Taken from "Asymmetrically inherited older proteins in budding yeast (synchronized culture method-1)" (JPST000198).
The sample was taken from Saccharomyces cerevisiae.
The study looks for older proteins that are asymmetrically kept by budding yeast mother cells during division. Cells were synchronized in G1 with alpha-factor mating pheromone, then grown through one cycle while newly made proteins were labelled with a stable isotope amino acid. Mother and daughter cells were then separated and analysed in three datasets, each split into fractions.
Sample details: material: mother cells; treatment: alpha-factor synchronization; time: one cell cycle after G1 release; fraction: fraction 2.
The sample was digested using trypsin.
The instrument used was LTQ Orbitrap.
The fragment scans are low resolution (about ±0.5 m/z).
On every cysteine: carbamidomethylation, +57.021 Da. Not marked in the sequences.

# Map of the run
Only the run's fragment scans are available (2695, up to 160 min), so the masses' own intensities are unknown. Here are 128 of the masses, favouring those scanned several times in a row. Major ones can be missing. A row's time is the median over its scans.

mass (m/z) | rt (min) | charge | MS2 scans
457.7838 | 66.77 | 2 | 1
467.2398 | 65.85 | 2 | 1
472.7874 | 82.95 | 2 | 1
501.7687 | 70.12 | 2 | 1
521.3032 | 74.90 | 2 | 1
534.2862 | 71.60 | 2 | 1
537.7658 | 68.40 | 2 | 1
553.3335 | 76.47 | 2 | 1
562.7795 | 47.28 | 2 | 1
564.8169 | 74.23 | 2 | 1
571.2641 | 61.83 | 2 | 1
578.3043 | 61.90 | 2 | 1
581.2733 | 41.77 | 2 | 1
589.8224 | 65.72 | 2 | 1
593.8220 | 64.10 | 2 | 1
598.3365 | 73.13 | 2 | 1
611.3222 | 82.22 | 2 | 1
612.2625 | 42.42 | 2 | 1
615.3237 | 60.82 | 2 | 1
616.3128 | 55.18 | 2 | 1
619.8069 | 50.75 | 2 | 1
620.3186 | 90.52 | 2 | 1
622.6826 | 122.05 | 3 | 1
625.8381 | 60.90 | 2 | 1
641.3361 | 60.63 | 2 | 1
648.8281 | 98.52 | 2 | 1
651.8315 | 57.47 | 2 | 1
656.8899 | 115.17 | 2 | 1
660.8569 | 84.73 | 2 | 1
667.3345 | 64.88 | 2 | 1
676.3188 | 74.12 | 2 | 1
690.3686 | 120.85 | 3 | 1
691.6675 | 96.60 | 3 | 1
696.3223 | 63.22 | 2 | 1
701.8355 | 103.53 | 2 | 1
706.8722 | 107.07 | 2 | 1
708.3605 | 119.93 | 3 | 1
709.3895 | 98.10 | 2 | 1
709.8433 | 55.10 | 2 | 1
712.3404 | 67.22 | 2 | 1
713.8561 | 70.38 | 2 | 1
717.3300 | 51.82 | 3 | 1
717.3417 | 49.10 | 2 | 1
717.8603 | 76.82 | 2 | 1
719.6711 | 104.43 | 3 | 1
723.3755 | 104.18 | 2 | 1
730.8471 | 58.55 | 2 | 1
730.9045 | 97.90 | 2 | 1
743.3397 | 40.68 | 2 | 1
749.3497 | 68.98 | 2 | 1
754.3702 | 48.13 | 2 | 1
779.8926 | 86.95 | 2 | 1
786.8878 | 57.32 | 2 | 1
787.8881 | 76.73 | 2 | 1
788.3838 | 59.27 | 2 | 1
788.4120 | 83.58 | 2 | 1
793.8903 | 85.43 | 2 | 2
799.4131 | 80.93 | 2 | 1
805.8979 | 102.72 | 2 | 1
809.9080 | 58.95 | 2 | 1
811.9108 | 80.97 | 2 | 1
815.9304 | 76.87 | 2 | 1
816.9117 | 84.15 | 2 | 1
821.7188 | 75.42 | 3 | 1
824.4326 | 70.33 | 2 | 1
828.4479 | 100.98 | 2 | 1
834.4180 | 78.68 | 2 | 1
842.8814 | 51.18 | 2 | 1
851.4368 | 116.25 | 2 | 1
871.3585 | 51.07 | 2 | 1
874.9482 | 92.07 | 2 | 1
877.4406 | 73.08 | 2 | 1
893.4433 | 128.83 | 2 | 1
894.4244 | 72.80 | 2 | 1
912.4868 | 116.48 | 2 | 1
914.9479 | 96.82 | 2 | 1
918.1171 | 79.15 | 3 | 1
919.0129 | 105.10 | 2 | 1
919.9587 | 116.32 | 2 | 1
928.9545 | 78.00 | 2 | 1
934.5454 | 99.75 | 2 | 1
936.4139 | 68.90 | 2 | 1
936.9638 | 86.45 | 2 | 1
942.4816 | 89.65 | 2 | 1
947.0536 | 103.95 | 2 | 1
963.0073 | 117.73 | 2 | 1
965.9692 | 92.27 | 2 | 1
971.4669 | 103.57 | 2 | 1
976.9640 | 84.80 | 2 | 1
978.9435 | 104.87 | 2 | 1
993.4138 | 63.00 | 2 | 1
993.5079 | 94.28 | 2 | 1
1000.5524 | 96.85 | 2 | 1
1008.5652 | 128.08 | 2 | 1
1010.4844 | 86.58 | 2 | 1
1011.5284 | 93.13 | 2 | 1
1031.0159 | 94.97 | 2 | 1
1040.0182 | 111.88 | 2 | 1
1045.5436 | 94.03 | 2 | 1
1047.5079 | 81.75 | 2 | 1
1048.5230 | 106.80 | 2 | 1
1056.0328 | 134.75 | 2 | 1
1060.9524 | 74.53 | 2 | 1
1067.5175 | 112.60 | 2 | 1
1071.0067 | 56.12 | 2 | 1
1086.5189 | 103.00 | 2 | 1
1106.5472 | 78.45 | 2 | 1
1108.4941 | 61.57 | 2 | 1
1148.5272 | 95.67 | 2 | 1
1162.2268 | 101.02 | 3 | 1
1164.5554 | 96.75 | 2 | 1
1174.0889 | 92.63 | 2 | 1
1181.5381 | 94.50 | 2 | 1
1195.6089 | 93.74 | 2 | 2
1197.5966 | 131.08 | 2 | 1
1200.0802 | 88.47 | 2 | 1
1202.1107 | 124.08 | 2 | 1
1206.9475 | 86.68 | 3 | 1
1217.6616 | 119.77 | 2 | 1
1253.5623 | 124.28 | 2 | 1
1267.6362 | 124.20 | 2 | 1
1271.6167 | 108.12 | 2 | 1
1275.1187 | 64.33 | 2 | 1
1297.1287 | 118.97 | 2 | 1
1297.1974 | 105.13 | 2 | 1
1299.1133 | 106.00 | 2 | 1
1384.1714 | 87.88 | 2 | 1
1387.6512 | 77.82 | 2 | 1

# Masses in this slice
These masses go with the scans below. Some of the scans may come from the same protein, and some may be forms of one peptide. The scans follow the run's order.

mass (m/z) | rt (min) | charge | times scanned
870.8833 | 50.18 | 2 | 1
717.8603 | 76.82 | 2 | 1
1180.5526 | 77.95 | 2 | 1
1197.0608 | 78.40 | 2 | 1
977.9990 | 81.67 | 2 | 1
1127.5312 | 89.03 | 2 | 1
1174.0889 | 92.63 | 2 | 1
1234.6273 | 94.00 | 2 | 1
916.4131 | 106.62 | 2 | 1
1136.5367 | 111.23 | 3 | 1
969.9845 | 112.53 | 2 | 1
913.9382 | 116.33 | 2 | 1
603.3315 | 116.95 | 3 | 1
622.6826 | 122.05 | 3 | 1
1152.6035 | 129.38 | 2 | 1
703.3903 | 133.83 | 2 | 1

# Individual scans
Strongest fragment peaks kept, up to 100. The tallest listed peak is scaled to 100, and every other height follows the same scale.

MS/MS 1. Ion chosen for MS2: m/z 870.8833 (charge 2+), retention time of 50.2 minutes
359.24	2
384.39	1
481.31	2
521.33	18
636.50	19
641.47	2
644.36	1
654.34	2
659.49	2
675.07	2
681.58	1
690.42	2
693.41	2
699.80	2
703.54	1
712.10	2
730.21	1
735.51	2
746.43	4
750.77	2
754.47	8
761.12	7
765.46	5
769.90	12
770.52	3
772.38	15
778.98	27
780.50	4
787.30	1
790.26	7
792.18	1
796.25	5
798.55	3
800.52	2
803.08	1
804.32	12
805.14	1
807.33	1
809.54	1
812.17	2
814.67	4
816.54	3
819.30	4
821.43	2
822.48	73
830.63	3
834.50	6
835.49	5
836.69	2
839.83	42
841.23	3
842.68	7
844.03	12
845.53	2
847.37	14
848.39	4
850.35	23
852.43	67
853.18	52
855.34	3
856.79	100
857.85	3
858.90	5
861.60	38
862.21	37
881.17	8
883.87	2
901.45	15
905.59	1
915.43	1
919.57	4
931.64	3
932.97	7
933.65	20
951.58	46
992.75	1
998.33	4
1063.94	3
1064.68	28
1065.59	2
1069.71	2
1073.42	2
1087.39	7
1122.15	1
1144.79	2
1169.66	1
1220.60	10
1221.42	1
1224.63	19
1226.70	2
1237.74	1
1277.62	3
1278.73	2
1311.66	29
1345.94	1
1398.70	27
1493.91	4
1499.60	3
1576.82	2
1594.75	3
Matched peaks: 521.33 (y5); 636.50 (y6); 765.46 (y7); 822.48 (y8); 951.58 (y9); 1064.68 (y10); 1224.63 (y11); 1311.66 (y12); 1398.70 (y13); 1499.60 (y14); 778.98 (y15²⁺); 814.67 (y16²⁺); 919.57 (b9); 1220.60 (b12); 1277.62 (b13); 1594.75 (b16); 769.90 (y15-H2O²⁺); 659.49 (b7-H2O); 772.38 (b8-H2O); 901.45 (b9-H2O); 1576.82 (b16-H2O); 861.60 (prec-H2O²⁺); 1065.59 (y10 iso1); 1221.42 (b12 iso1); 1278.73 (b13 iso1)
Best candidate: LAGTSSCIEGEDGSETK
Assignment confidence: very high

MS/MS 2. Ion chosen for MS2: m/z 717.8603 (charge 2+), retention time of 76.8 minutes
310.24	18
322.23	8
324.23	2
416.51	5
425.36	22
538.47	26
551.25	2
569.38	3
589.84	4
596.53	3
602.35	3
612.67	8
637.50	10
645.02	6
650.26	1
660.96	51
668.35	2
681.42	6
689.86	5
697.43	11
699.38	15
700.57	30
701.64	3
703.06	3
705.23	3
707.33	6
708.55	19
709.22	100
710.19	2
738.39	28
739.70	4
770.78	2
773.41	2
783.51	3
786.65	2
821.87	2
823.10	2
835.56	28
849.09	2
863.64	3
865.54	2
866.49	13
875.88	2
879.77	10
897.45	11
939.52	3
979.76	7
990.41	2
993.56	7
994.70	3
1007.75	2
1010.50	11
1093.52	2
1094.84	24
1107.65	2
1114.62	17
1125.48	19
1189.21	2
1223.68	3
Matched peaks: 310.24 (y2); 425.36 (y3); 538.47 (y4); 637.50 (y5); 738.39 (y6); 866.49 (y7); 979.76 (y8); 1094.84 (y9); 1223.68 (y10); 660.96 (y11²⁺); 569.38 (b5); 697.43 (b6); 897.45 (b8); 1010.50 (b9); 1125.48 (b10); 324.23 (b3-NH3); 551.25 (b5-H2O); 993.56 (b9-NH3); 1107.65 (b10-H2O); 709.22 (prec-H2O²⁺); 994.70 (b9-NH3 iso1)
Best candidate: NPEDLQTVLDYK
Assignment confidence: very high

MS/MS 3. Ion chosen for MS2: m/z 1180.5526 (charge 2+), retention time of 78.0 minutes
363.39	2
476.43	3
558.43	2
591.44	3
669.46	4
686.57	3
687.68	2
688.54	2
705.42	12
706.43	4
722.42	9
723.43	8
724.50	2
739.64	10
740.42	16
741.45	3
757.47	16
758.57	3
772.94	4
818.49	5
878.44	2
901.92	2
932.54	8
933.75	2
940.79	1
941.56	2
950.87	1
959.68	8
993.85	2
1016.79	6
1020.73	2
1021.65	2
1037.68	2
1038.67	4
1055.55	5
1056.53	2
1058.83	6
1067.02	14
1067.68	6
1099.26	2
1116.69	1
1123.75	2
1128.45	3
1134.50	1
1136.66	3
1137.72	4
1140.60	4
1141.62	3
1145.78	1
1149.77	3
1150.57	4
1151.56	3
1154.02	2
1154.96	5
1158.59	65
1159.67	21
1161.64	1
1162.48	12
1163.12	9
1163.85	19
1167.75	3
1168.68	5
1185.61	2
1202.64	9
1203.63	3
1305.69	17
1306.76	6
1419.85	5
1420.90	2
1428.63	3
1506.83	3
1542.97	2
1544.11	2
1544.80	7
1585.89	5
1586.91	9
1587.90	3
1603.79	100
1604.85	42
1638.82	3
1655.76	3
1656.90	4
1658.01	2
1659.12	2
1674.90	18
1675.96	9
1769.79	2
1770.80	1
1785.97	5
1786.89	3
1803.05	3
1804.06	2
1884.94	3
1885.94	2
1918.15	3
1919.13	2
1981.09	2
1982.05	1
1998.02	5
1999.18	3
Matched peaks: 363.39 (y3); 476.43 (y4); 591.44 (y5); 705.42 (y6); 818.49 (y7); 932.54 (y8); 1158.59 (y10); 1305.69 (y11); 1419.85 (y12); 1506.83 (y13); 1603.79 (y14); 1674.90 (y15); 1803.05 (y16); 959.68 (y17²⁺); 1016.79 (y18²⁺); 1067.02 (y19²⁺); 1123.75 (y20²⁺); 558.43 (b5); 757.47 (b7); 941.56 (b9); 1055.55 (b10); 1202.64 (b11); 1428.63 (b13); 1655.76 (b15); 1884.94 (b17); 1998.02 (b18); 1140.60 (y10-H2O); 1585.89 (y14-H2O); 1586.91 (y14-NH3); 1785.97 (y16-NH3); 669.46 (b6-NH3); 740.42 (b7-NH3); 1038.67 (b10-NH3); 1185.61 (b11-NH3); 1638.82 (b15-NH3); 1981.09 (b18-NH3); 706.43 (y6 iso1); 741.45 (b7-NH3 iso1); 758.57 (b7 iso1); 1056.53 (b10 iso1); 1159.67 (y10 iso1); 1203.63 (b11 iso1); 1306.76 (y11 iso1); 1420.90 (y12 iso1); 1587.90 (y14-NH3 iso1); 1604.85 (y14 iso1); 1675.96 (y15 iso1); 1786.89 (y16-NH3 iso1); 1804.06 (y16 iso1); 1885.94 (b17 iso1); 1982.05 (b18-NH3 iso1); 1999.18 (b18 iso1)
Best candidate: NITNDQAPSNFPENLNDLSEK
Assignment confidence: very high

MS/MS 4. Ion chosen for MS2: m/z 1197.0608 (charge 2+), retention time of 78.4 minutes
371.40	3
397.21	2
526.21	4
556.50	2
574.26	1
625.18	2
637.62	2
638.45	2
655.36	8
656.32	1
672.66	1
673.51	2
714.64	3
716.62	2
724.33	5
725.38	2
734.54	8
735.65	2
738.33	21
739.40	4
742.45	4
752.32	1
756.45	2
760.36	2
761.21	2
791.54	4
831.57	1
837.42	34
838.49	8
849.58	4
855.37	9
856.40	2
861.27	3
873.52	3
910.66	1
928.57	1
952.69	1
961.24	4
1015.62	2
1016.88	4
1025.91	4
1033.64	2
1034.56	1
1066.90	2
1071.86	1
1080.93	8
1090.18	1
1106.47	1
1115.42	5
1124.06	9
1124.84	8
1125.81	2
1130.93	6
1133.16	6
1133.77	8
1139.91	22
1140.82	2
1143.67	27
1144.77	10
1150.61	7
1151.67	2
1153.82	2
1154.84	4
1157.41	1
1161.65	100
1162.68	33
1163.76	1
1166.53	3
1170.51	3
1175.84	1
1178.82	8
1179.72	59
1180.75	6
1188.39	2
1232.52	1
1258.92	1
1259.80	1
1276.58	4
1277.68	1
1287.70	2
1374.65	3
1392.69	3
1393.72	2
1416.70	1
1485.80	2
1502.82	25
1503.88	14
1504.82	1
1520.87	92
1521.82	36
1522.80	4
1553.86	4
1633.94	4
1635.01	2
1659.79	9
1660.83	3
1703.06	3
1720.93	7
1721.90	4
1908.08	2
Matched peaks: 371.40 (y3); 734.54 (y6); 849.58 (y7); 1161.65 (y10); 1276.58 (y11); 1520.87 (y13); 761.21 (y13²⁺); 1633.94 (y14); 1720.93 (y15); 861.27 (y15²⁺); 961.24 (y17²⁺); 1139.91 (y20²⁺); 760.36 (b7); 873.52 (b8); 1659.79 (b15); 1124.06 (b20²⁺); 1143.67 (y10-H2O); 1502.82 (y13-H2O); 1703.06 (y15-H2O); 655.36 (b6-H2O); 742.45 (b7-H2O); 855.37 (b8-H2O); 1080.93 (b19²⁺ or y19-H2O²⁺); 656.32 (b6-H2O iso1); 735.65 (y6 iso1); 856.40 (b8-H2O iso1); 1144.77 (y10-H2O iso1); 1162.68 (y10 iso1); 1277.68 (y11 iso1); 1503.88 (y13-H2O iso1); 1521.82 (y13 iso1); 1635.01 (y14 iso1); 1660.83 (b15 iso1); 1721.90 (y15 iso1)
Best candidate: DVEETVSIPFDPSKDTFDHSK
Assignment confidence: very high

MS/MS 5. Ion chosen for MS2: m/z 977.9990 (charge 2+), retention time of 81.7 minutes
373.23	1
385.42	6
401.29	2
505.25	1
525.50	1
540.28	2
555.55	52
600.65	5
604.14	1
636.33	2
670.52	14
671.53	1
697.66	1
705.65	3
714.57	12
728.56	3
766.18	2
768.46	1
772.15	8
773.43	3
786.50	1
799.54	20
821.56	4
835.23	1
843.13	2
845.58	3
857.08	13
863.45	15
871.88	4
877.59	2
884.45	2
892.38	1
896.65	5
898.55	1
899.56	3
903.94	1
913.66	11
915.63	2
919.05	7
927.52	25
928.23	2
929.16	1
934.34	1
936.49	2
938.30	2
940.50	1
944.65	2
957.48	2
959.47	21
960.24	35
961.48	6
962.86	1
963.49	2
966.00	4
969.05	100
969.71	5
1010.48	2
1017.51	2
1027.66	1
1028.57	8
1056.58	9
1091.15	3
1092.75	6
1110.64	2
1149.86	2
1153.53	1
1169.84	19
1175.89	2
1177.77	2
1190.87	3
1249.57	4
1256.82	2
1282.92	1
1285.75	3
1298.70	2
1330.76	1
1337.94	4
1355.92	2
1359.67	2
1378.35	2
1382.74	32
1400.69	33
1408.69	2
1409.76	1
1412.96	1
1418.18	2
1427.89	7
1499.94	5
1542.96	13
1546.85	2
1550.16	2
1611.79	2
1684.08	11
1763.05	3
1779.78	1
Matched peaks: 555.55 (y5); 670.52 (y6); 799.54 (y7); 927.52 (y8); 1056.58 (y9); 1169.84 (y10); 1427.89 (y12); 714.57 (y12²⁺); 1542.96 (y13); 772.15 (y13²⁺); 821.56 (y14²⁺); 857.08 (y15²⁺); 913.66 (y16²⁺); 899.56 (b8); 1028.57 (b9); 1285.75 (b11); 1400.69 (b12); 1684.08 (b15); 705.65 (y12-H2O²⁺); 1382.74 (b12-H2O); 1763.05 (b16-H2O); 969.05 (prec-H2O²⁺); 671.53 (y6 iso1)
Best candidate: ELAVDEELEKEDGLIPR
Assignment confidence: very high

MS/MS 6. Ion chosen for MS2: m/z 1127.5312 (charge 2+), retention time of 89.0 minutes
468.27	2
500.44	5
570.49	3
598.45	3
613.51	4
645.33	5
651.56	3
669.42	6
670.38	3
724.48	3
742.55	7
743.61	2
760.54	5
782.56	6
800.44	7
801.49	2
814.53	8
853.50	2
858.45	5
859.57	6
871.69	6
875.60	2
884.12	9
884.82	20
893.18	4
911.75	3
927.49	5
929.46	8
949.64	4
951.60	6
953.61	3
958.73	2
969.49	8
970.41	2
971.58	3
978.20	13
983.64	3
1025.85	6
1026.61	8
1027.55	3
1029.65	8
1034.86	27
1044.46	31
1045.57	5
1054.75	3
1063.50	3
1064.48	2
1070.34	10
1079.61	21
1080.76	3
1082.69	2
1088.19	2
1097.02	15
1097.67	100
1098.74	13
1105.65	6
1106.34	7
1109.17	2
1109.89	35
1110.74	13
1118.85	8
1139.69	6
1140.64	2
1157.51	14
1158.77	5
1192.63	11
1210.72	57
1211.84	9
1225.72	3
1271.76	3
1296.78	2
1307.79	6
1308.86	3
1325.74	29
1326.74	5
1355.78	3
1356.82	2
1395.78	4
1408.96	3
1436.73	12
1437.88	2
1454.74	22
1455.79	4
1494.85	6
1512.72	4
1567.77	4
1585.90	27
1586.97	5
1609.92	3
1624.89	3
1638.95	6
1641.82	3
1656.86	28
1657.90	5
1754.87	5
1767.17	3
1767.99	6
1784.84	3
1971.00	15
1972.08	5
Matched peaks: 500.44 (y4); 613.51 (y5); 742.55 (y6); 1097.67 (y9); 1210.72 (y10); 1325.74 (y11); 1454.74 (y12); 1585.90 (y13); 1656.86 (y14); 1784.84 (y15); 949.64 (y16²⁺); 978.20 (y17²⁺); 1034.86 (y18²⁺); 598.45 (b6); 669.42 (b7); 800.44 (b8); 929.46 (b9); 1044.46 (b10); 1157.51 (b11); 1512.72 (b14); 1641.82 (b15); 1754.87 (b16); 1971.00 (b18); 724.48 (y6-H2O); 853.50 (y7-H2O); 1079.61 (y9-H2O); 1192.63 (y10-H2O); 1307.79 (y11-H2O); 1436.73 (y12-H2O); 1567.77 (y13-H2O); 884.12 (y15-H2O²⁺); 651.56 (b7-H2O); 782.56 (b8-H2O); 1026.61 (b10-H2O); 1139.69 (b11-H2O); 1494.85 (b14-H2O); 1624.89 (b15-NH3); 570.49 (a6); 1355.78 (a13); 670.38 (b7 iso1); 743.61 (y6 iso1); 801.49 (b8 iso1); 1045.57 (b10 iso1); 1080.76 (y9-H2O iso1); 1098.74 (y9 iso1); 1211.84 (y10 iso1); 1308.86 (y11-H2O iso1); 1326.74 (y11 iso1); 1437.88 (y12-H2O iso1); 1455.79 (y12 iso1); 1586.97 (y13 iso1); 1657.90 (y14 iso1); 1972.08 (b18 iso1)
Best candidate: GELGLQAMEDLPEEEITDHK
Assignment confidence: very high

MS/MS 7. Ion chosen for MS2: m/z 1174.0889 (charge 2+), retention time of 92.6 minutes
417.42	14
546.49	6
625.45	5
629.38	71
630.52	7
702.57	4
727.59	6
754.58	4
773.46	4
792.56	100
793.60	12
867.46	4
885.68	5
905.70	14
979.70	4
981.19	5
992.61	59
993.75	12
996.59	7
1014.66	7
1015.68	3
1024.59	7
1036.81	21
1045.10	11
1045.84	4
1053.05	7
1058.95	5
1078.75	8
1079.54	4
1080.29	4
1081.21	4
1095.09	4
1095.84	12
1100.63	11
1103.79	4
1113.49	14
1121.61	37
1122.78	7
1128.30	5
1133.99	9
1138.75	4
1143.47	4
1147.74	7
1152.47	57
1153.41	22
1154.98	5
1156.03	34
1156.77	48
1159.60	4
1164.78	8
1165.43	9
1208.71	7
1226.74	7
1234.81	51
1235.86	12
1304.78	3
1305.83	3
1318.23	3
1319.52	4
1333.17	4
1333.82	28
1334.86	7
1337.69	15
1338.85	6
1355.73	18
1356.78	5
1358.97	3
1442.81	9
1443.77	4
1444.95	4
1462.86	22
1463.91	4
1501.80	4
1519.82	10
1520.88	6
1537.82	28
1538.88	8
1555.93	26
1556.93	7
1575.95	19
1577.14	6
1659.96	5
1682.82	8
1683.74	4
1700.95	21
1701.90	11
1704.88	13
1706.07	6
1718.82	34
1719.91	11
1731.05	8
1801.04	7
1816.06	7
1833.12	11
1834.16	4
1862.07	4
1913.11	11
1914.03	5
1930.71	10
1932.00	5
Matched peaks: 417.42 (y3); 629.38 (y5); 792.56 (y6); 905.70 (y7); 992.61 (y8); 1121.61 (y9); 1234.81 (y10); 1333.82 (y11); 1462.86 (y12); 1575.95 (y13); 1704.88 (y14); 1833.12 (y15); 981.19 (y16²⁺); 1045.10 (y17²⁺); 885.68 (b7); 1014.66 (b8); 1113.49 (b9); 1226.74 (b10); 1355.73 (b11); 1442.81 (b12); 1555.93 (b13); 1718.82 (b14); 1103.79 (y9-H2O); 1444.95 (y12-H2O); 1100.63 (y18-H2O²⁺); 625.45 (b5-H2O); 754.58 (b6-H2O); 867.46 (b7-H2O); 996.59 (b8-H2O); 1095.84 (b9-H2O); 1208.71 (b10-H2O); 1337.69 (b11-H2O); 1537.82 (b13-H2O); 1700.95 (b14-H2O); 1913.11 (b16-H2O); 1165.43 (prec-H2O²⁺); 630.52 (y5 iso1); 793.60 (y6 iso1); 993.75 (y8 iso1); 1015.68 (b8 iso1); 1122.78 (y9 iso1); 1235.86 (y10 iso1); 1334.86 (y11 iso1); 1356.78 (b11 iso1); 1443.77 (b12 iso1); 1463.91 (y12 iso1); 1556.93 (b13 iso1); 1577.14 (y13 iso1); 1706.07 (y14 iso1); 1719.91 (b14 iso1); 1834.16 (y15 iso1)
Best candidate: EEQKQELEVLESIYPDELR
Assignment confidence: very high

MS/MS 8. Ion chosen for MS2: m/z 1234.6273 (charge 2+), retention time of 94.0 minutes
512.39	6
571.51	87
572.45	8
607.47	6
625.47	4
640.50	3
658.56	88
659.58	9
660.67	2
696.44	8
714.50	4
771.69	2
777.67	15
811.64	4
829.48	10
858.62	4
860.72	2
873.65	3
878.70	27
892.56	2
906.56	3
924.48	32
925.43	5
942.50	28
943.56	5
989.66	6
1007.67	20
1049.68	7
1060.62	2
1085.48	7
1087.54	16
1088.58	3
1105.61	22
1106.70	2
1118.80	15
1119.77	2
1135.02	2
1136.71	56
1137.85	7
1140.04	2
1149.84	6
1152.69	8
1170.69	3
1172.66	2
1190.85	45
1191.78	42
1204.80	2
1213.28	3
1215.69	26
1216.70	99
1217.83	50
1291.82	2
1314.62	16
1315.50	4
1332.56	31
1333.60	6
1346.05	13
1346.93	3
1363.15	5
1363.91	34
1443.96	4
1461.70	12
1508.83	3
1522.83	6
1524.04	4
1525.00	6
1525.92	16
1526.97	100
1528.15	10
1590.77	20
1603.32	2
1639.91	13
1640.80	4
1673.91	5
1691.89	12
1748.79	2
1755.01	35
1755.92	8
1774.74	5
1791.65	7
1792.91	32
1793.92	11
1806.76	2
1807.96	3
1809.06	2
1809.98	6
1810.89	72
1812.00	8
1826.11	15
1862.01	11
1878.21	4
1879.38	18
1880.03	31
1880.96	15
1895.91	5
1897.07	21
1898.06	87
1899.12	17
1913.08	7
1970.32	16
Matched peaks: 1526.97 (y12); 1639.91 (y13); 1755.01 (y14); 1826.11 (y15); 714.50 (b6); 829.48 (b7); 942.50 (b8); 1809.98 (b15); 1508.83 (y12-H2O); 1807.96 (y15-H2O); 625.47 (b5-H2O); 696.44 (b6-H2O); 924.48 (b8-H2O); 925.43 (b8-H2O iso1); 943.56 (b8 iso1); 1528.15 (y12 iso1); 1640.80 (y13 iso1); 1755.92 (y14 iso1)
Best candidate: CKRVVADIIM[Oxidation]EHDLLGYYEK
Assignment confidence: very low

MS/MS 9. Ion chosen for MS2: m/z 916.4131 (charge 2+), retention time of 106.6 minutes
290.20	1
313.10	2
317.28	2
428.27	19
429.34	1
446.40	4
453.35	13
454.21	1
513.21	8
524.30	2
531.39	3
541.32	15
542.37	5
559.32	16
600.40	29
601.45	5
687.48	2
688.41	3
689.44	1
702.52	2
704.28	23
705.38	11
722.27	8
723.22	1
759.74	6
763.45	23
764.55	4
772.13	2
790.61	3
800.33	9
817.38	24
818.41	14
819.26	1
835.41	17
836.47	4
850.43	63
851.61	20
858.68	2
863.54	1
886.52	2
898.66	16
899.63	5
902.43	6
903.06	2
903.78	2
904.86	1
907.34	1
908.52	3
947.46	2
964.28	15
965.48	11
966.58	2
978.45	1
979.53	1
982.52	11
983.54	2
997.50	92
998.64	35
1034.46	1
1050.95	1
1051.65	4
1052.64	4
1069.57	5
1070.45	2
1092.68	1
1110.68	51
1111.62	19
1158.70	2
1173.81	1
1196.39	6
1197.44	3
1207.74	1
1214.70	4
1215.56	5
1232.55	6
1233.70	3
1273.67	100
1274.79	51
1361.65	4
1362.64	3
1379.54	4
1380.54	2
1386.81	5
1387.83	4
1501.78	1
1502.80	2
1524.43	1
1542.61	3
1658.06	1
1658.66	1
Matched peaks: 290.20 (y2); 453.35 (y3); 600.40 (y4); 763.45 (y5); 850.43 (y6); 997.50 (y7); 1110.68 (y8); 1273.67 (y9); 1386.81 (y10); 559.32 (b5); 722.27 (b6); 835.41 (b7); 982.52 (b8); 1069.57 (b9); 1232.55 (b10); 1379.54 (b11); 1542.61 (b12); 979.53 (y7-H2O); 428.27 (b4-H2O); 541.32 (b5-H2O); 704.28 (b6-H2O); 817.38 (b7-H2O); 1051.65 (b9-H2O); 1214.70 (b10-H2O); 1215.56 (b10-NH3); 1361.65 (b11-H2O); 531.39 (a5); 454.21 (y3 iso1); 601.45 (y4 iso1); 723.22 (b6 iso1); 764.55 (y5 iso1); 836.47 (b7 iso1); 851.61 (y6 iso1); 983.54 (b8 iso1); 998.64 (y7 iso1); 1070.45 (b9 iso1); 1111.62 (y8 iso1); 1233.70 (b10 iso1); 1274.79 (y9 iso1); 1380.54 (b11 iso1); 1387.83 (y10 iso1)
Best candidate: ESNDIYIFSYFYDR
Assignment confidence: very high

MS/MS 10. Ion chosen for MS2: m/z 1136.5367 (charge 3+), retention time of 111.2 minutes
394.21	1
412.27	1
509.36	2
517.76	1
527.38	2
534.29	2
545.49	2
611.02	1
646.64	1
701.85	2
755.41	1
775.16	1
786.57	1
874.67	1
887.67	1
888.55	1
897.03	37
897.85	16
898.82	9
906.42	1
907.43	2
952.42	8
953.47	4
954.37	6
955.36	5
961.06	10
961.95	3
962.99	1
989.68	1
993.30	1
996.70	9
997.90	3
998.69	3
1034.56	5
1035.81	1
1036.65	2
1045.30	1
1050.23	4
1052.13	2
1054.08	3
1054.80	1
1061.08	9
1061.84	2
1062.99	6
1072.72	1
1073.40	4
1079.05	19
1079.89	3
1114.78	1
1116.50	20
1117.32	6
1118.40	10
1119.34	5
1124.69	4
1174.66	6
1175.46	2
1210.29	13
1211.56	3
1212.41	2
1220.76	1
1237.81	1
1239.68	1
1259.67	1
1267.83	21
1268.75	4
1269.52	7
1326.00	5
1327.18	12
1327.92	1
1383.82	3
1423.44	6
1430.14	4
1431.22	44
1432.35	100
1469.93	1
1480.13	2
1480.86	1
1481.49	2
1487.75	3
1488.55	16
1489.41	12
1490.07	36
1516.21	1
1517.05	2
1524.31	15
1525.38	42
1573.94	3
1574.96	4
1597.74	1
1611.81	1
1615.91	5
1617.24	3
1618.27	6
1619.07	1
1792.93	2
Matched peaks: 1432.35 (y25²⁺); 1488.55 (y26²⁺); 1573.94 (y28²⁺); 545.49 (b6); 1124.69 (b11); 1211.56 (b12); 1431.22 (b27²⁺); 527.38 (b6-H2O); 1212.41 (b12 iso1)
Best candidate: SSSAVLKNTVHSNGQYNPTNETSGTRMQDQR
Assignment confidence: very high

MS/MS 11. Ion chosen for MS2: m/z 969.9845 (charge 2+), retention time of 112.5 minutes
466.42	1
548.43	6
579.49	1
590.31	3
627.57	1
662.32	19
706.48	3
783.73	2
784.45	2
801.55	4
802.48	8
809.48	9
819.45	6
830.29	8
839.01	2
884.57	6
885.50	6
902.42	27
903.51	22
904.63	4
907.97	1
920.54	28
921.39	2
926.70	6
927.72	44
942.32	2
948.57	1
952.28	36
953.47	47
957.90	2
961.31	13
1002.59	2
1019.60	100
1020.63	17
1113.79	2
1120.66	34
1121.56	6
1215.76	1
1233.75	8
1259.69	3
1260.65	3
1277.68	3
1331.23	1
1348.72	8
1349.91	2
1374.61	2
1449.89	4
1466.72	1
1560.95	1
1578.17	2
Matched peaks: 548.43 (y4); 662.32 (y5); 809.48 (y6); 1019.60 (y8); 1120.66 (y9); 1233.75 (y10); 1348.72 (y11); 1449.89 (y12); 706.48 (b6); 819.45 (b7); 920.54 (b8); 1277.68 (b11); 1215.76 (y10-H2O); 801.55 (b7-H2O); 802.48 (b7-NH3); 902.42 (b8-H2O); 1259.69 (b11-H2O); 1260.65 (b11-NH3); 961.31 (prec-H2O²⁺); 921.39 (b8 iso1); 1020.63 (y8 iso1); 1121.56 (y9 iso1); 1349.91 (y11 iso1)
Best candidate: FDLNTDLTPLFNWNTK
Assignment confidence: very high

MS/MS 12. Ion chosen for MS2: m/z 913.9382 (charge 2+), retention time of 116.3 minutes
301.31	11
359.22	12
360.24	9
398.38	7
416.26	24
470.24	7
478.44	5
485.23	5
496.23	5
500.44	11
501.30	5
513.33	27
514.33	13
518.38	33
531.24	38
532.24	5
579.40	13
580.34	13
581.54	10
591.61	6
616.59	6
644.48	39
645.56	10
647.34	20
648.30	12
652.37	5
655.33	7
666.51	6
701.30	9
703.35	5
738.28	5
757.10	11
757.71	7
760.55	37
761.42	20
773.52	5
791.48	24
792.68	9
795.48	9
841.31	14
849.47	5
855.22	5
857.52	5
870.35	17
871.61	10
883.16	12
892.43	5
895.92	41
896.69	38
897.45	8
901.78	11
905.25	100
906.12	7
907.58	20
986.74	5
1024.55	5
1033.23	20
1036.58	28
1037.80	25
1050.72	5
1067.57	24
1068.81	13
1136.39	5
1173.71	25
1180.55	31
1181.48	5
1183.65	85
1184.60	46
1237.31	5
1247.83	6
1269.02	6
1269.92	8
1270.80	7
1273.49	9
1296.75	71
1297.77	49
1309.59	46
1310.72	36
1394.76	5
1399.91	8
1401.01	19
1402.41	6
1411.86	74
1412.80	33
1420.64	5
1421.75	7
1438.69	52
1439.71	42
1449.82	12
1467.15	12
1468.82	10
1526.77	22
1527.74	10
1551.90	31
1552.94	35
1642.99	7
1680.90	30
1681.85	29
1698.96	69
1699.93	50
Matched peaks: 518.38 (y4); 647.34 (y5); 760.55 (y6); 907.58 (y7); 1036.58 (y8); 1183.65 (y9); 1296.75 (y10); 1411.86 (y11); 1526.77 (y12); 1698.96 (y14); 301.31 (b3); 416.26 (b4); 531.24 (b5); 644.48 (b6); 791.48 (b7); 1067.57 (b9); 1180.55 (b10); 1309.59 (b11); 1438.69 (b12); 1551.90 (b13); 1680.90 (b14); 500.44 (y4-H2O); 1394.76 (y11-NH3); 398.38 (b4-H2O); 513.33 (b5-H2O); 773.52 (b7-H2O); 1050.72 (b9-NH3); 1420.64 (b12-H2O); 1421.75 (b12-NH3); 892.43 (a8); 905.25 (prec-H2O²⁺); 532.24 (b5 iso1); 645.56 (b6 iso1); 761.42 (y6 iso1); 792.68 (b7 iso1); 1181.48 (b10 iso1); 1184.60 (y9 iso1); 1297.77 (y10 iso1); 1310.72 (b11 iso1); 1412.80 (y11 iso1); 1439.71 (b12 iso1); 1527.74 (y12 iso1); 1552.94 (b13 iso1); 1681.85 (b14 iso1); 1699.93 (y14 iso1)
Best candidate: KGDDDIFEFLEELEK
Assignment confidence: very high

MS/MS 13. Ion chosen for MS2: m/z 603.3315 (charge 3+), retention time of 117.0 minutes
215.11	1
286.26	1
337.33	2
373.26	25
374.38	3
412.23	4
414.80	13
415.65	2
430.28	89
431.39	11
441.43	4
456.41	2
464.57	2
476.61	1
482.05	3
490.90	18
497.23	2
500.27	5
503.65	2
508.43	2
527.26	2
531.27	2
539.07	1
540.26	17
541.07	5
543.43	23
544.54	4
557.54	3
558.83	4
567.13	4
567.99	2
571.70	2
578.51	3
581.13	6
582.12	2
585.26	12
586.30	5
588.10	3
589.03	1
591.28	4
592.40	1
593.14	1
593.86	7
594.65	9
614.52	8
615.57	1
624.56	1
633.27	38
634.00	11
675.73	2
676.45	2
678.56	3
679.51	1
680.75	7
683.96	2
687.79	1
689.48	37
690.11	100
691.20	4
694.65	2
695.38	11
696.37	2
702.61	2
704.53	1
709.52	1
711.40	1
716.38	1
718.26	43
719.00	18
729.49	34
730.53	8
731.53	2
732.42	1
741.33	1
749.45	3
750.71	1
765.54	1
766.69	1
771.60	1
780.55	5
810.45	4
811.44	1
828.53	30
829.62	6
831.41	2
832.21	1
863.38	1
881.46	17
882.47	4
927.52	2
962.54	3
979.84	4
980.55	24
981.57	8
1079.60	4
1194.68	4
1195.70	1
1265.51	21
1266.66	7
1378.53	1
Matched peaks: 962.54 (y8-NH3); 373.26 (y3 or b3); 718.26 (b12²⁺ or y12²⁺)
Best candidate: KM[Oxidation]PELTLEDSFKILK
Assignment confidence: very low

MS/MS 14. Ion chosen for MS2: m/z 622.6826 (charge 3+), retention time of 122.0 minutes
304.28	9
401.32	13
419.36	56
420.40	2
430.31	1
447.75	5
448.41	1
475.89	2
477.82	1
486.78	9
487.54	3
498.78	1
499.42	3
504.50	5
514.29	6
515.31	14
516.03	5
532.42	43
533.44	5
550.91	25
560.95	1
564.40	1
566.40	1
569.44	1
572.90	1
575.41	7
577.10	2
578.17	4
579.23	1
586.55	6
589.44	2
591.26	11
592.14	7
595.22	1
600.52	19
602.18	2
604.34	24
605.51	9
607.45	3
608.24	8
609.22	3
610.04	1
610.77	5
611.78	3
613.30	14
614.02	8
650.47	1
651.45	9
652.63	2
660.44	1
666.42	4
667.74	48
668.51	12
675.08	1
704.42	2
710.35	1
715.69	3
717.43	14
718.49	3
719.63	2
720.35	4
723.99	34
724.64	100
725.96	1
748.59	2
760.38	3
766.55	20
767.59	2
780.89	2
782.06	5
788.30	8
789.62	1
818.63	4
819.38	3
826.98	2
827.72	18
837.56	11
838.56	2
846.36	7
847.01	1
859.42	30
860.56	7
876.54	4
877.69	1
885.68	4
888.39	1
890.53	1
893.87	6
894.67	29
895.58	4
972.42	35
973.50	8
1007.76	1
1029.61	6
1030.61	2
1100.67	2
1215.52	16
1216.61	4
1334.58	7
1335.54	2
Matched peaks: 894.67 (y8); 447.75 (y8²⁺); 667.74 (y12²⁺); 532.42 (b5); 859.42 (b8); 972.42 (b9); 486.78 (b9²⁺); 766.55 (y14-H2O²⁺); 514.29 (b5-H2O); 515.31 (b5-NH3); 613.30 (b6-H2O); 533.44 (b5 iso1); 895.58 (y8 iso1); 973.50 (b9 iso1)
Best candidate: TSKSKVVELLTNGTNFK
Assignment confidence: high

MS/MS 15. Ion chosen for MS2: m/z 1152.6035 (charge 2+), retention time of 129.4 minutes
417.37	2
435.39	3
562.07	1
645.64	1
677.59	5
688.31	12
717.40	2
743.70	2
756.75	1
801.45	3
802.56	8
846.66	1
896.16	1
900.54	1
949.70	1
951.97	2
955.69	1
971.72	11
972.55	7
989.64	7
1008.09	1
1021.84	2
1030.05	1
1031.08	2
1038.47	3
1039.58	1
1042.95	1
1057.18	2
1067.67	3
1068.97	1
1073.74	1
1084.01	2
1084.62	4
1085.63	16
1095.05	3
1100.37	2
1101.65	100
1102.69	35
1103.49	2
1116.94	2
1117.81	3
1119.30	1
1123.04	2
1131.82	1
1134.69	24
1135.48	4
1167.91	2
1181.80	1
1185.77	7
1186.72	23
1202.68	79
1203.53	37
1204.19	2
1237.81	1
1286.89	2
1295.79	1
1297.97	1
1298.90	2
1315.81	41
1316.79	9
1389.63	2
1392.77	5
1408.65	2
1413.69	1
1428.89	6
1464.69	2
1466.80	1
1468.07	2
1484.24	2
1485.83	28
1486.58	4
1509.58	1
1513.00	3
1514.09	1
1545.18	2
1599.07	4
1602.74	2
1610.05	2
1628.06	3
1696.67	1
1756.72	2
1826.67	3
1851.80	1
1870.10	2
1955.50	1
Matched peaks: 435.39 (y3); 677.59 (y5); 1101.65 (y9); 1202.68 (y10); 1315.81 (y11); 1428.89 (y12); 1485.83 (y13); 1599.07 (y14); 989.64 (b9); 1628.06 (b15); 1870.10 (b17); 688.31 (b6-H2O); 801.45 (b7-H2O); 802.56 (b7-NH3); 971.72 (b9-H2O); 1085.63 (b10-NH3); 1186.72 (b11-NH3); 1610.05 (b15-H2O); 1203.53 (y10 iso1); 1316.79 (y11 iso1)
Best candidate: EMAFNLLGLLTPEVVELCQK
Assignment confidence: high

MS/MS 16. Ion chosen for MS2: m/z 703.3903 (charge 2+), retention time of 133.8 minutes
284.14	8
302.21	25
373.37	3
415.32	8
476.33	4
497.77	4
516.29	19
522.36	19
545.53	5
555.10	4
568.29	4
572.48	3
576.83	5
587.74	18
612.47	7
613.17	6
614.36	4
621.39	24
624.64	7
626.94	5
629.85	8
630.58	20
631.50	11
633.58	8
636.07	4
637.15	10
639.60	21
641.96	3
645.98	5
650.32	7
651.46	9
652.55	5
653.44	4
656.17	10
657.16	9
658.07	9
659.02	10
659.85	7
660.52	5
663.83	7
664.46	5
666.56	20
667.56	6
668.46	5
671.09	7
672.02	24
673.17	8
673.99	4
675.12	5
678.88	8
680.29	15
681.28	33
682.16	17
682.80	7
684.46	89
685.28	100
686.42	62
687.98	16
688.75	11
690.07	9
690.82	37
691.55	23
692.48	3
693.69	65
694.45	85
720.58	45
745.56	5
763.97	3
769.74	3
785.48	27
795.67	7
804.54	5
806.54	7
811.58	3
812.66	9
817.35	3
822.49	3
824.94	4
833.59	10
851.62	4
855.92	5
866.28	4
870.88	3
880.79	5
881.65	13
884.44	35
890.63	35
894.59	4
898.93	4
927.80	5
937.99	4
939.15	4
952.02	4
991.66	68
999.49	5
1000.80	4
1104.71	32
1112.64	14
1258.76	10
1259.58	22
Matched peaks: 522.36 (y4); 621.39 (y5); 720.58 (y6); 833.59 (y7); 890.63 (y8); 991.66 (y9); 1104.71 (y10); 645.98 (y11²⁺); 302.21 (b2); 415.32 (b3); 516.29 (b4); 785.48 (b7); 884.44 (b8); 999.49 (b9); 1112.64 (b10); 1259.58 (b11); 284.14 (b2-H2O); 694.45 (prec-H2O²⁺)
Best candidate: DWITGIVVDLFK
Assignment confidence: very high

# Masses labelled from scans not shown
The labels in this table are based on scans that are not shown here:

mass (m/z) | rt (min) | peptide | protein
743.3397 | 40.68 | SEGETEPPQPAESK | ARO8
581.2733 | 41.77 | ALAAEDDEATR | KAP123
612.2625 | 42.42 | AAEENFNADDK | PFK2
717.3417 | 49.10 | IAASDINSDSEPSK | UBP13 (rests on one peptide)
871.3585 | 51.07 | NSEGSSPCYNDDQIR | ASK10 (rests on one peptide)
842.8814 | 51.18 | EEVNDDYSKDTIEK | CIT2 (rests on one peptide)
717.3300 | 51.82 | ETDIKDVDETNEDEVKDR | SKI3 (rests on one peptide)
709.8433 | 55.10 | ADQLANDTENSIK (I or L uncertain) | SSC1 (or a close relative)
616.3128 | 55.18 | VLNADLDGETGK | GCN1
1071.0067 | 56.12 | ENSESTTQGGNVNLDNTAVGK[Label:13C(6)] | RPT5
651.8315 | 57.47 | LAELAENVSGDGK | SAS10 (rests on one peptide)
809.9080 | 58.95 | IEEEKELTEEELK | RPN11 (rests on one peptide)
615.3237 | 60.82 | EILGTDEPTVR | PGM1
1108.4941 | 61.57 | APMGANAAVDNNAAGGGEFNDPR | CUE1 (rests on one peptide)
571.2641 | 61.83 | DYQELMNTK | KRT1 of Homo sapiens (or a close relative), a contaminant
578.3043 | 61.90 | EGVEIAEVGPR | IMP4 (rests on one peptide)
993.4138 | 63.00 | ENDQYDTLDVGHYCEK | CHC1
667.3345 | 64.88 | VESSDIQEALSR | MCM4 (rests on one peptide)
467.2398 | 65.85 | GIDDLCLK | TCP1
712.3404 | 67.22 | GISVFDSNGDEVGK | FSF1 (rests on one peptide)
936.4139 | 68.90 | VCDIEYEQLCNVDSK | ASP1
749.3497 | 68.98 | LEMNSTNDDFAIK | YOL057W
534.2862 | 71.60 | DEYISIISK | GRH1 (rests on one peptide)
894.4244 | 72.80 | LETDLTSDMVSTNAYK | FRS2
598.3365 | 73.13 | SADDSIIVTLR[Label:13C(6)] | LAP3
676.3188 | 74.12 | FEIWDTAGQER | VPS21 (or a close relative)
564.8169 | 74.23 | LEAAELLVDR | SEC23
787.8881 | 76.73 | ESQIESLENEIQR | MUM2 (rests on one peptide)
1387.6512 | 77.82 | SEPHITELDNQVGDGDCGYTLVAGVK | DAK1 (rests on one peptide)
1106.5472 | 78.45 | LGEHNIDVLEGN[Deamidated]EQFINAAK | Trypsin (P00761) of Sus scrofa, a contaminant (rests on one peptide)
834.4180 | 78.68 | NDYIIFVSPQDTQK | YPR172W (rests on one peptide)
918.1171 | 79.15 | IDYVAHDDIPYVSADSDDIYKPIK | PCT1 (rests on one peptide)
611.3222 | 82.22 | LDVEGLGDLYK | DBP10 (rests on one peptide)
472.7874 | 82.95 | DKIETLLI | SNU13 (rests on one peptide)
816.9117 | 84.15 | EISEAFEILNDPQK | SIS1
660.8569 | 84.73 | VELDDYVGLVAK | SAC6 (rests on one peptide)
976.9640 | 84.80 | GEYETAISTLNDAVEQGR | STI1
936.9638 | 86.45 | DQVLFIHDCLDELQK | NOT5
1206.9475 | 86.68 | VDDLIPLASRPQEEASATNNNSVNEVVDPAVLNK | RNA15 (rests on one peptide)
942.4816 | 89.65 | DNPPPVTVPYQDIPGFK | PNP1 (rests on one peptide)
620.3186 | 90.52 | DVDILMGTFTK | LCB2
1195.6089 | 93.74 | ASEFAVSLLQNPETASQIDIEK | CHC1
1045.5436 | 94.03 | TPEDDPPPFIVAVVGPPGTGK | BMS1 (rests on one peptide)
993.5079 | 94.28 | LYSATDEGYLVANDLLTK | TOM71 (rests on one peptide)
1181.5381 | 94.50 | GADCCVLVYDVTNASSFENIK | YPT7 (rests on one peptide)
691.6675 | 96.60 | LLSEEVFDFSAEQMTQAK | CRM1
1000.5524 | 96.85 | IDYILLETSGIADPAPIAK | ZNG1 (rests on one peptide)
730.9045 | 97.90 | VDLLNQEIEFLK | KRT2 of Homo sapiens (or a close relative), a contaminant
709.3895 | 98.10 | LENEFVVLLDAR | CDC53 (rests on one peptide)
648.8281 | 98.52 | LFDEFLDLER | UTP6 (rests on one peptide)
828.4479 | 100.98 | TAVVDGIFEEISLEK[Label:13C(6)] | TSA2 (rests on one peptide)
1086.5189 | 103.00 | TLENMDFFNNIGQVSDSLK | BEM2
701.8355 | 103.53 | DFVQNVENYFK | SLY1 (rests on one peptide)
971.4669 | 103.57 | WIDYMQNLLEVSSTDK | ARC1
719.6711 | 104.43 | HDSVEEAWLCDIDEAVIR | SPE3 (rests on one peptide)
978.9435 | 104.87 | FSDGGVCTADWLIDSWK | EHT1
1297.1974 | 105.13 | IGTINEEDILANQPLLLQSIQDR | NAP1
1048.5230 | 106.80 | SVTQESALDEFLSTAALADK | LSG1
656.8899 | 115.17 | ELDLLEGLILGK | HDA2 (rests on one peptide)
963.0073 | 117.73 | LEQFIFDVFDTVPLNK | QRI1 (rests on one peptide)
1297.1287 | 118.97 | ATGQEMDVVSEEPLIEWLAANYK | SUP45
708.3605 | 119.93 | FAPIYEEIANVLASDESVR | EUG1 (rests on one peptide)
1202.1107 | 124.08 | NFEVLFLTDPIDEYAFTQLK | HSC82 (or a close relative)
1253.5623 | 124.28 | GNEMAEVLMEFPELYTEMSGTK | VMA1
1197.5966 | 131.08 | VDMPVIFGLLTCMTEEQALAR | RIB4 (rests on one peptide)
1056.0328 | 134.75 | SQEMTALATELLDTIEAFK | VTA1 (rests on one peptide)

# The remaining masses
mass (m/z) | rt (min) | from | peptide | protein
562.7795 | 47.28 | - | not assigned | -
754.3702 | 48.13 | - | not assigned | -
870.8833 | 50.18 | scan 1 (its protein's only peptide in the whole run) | LAGTSSCIEGEDGSETK | BCD1 (rests on one peptide)
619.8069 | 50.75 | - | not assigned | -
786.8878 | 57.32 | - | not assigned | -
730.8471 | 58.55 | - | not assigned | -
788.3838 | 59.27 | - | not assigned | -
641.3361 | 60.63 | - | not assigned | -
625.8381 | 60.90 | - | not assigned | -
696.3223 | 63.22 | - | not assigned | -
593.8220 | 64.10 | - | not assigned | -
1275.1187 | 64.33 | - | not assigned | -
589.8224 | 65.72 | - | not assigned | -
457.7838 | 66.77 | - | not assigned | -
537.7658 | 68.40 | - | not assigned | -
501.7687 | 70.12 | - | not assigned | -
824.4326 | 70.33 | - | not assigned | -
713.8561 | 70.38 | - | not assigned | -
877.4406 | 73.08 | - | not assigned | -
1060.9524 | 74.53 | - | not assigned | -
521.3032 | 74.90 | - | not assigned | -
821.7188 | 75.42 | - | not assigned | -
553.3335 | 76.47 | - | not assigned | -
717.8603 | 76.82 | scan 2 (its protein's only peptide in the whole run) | NPEDLQTVLDYK | HEM12 (rests on one peptide)
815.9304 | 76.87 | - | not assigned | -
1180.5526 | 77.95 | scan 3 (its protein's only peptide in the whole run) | NITNDQAPSNFPENLNDLSEK | UTP22 (rests on one peptide)
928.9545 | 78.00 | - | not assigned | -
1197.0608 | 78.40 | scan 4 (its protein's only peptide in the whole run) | DVEETVSIPFDPSKDTFDHSK | SPF1 (rests on one peptide)
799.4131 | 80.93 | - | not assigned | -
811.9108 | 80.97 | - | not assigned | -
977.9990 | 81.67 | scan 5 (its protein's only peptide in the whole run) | ELAVDEELEKEDGLIPR | NPL4 (rests on one peptide)
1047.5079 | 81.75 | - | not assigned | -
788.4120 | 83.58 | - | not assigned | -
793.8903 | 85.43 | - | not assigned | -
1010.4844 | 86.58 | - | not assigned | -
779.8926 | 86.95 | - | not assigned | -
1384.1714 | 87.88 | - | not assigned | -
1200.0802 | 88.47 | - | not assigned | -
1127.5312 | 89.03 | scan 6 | GELGLQAMEDLPEEEITDHK | YKR018C (or a close relative)
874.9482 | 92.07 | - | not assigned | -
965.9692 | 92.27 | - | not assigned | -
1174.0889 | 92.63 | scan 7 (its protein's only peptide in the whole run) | EEQKQELEVLESIYPDELR | GIR2 (rests on one peptide)
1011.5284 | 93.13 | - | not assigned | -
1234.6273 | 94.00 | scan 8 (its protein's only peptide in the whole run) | CKRVVADIIM[Oxidation]EHDLLGYYEK (only a guess) | RMD6, if the peptide is right (rests on one peptide)
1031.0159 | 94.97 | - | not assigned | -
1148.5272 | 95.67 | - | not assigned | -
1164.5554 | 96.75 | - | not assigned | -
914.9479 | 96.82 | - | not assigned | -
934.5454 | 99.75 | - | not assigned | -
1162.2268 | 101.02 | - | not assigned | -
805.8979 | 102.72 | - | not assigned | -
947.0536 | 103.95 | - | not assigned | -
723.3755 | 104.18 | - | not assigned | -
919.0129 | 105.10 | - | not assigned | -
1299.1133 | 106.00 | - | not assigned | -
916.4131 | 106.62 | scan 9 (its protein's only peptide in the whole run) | ESNDIYIFSYFYDR | GDA1 (rests on one peptide)
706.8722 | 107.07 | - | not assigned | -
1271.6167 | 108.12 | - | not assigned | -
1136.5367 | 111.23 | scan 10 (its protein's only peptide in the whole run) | SSSAVLKNTVHSNGQYNPTNETSGTRMQDQR | BUD9 (rests on one peptide)
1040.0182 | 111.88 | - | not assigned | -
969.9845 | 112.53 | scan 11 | FDLNTDLTPLFNWNTK | SPC3
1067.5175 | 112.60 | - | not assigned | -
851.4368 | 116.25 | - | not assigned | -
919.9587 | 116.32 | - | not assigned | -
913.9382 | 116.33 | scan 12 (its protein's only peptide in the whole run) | KGDDDIFEFLEELEK | MTC1 (rests on one peptide)
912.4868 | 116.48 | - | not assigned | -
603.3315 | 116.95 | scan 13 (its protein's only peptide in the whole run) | KM[Oxidation]PELTLEDSFKILK (only a guess) | OPT2, if the peptide is right (rests on one peptide)
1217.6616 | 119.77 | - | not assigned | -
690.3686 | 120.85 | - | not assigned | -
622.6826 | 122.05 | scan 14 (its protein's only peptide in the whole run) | TSKSKVVELLTNGTNFK | GPT2 (rests on one peptide)
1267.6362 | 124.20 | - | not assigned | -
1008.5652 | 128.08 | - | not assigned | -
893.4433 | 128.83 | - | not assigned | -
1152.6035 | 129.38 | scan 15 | EMAFNLLGLLTPEVVELCQK | FAS2
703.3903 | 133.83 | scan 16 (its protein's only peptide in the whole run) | DWITGIVVDLFK | TSR2 (rests on one peptide)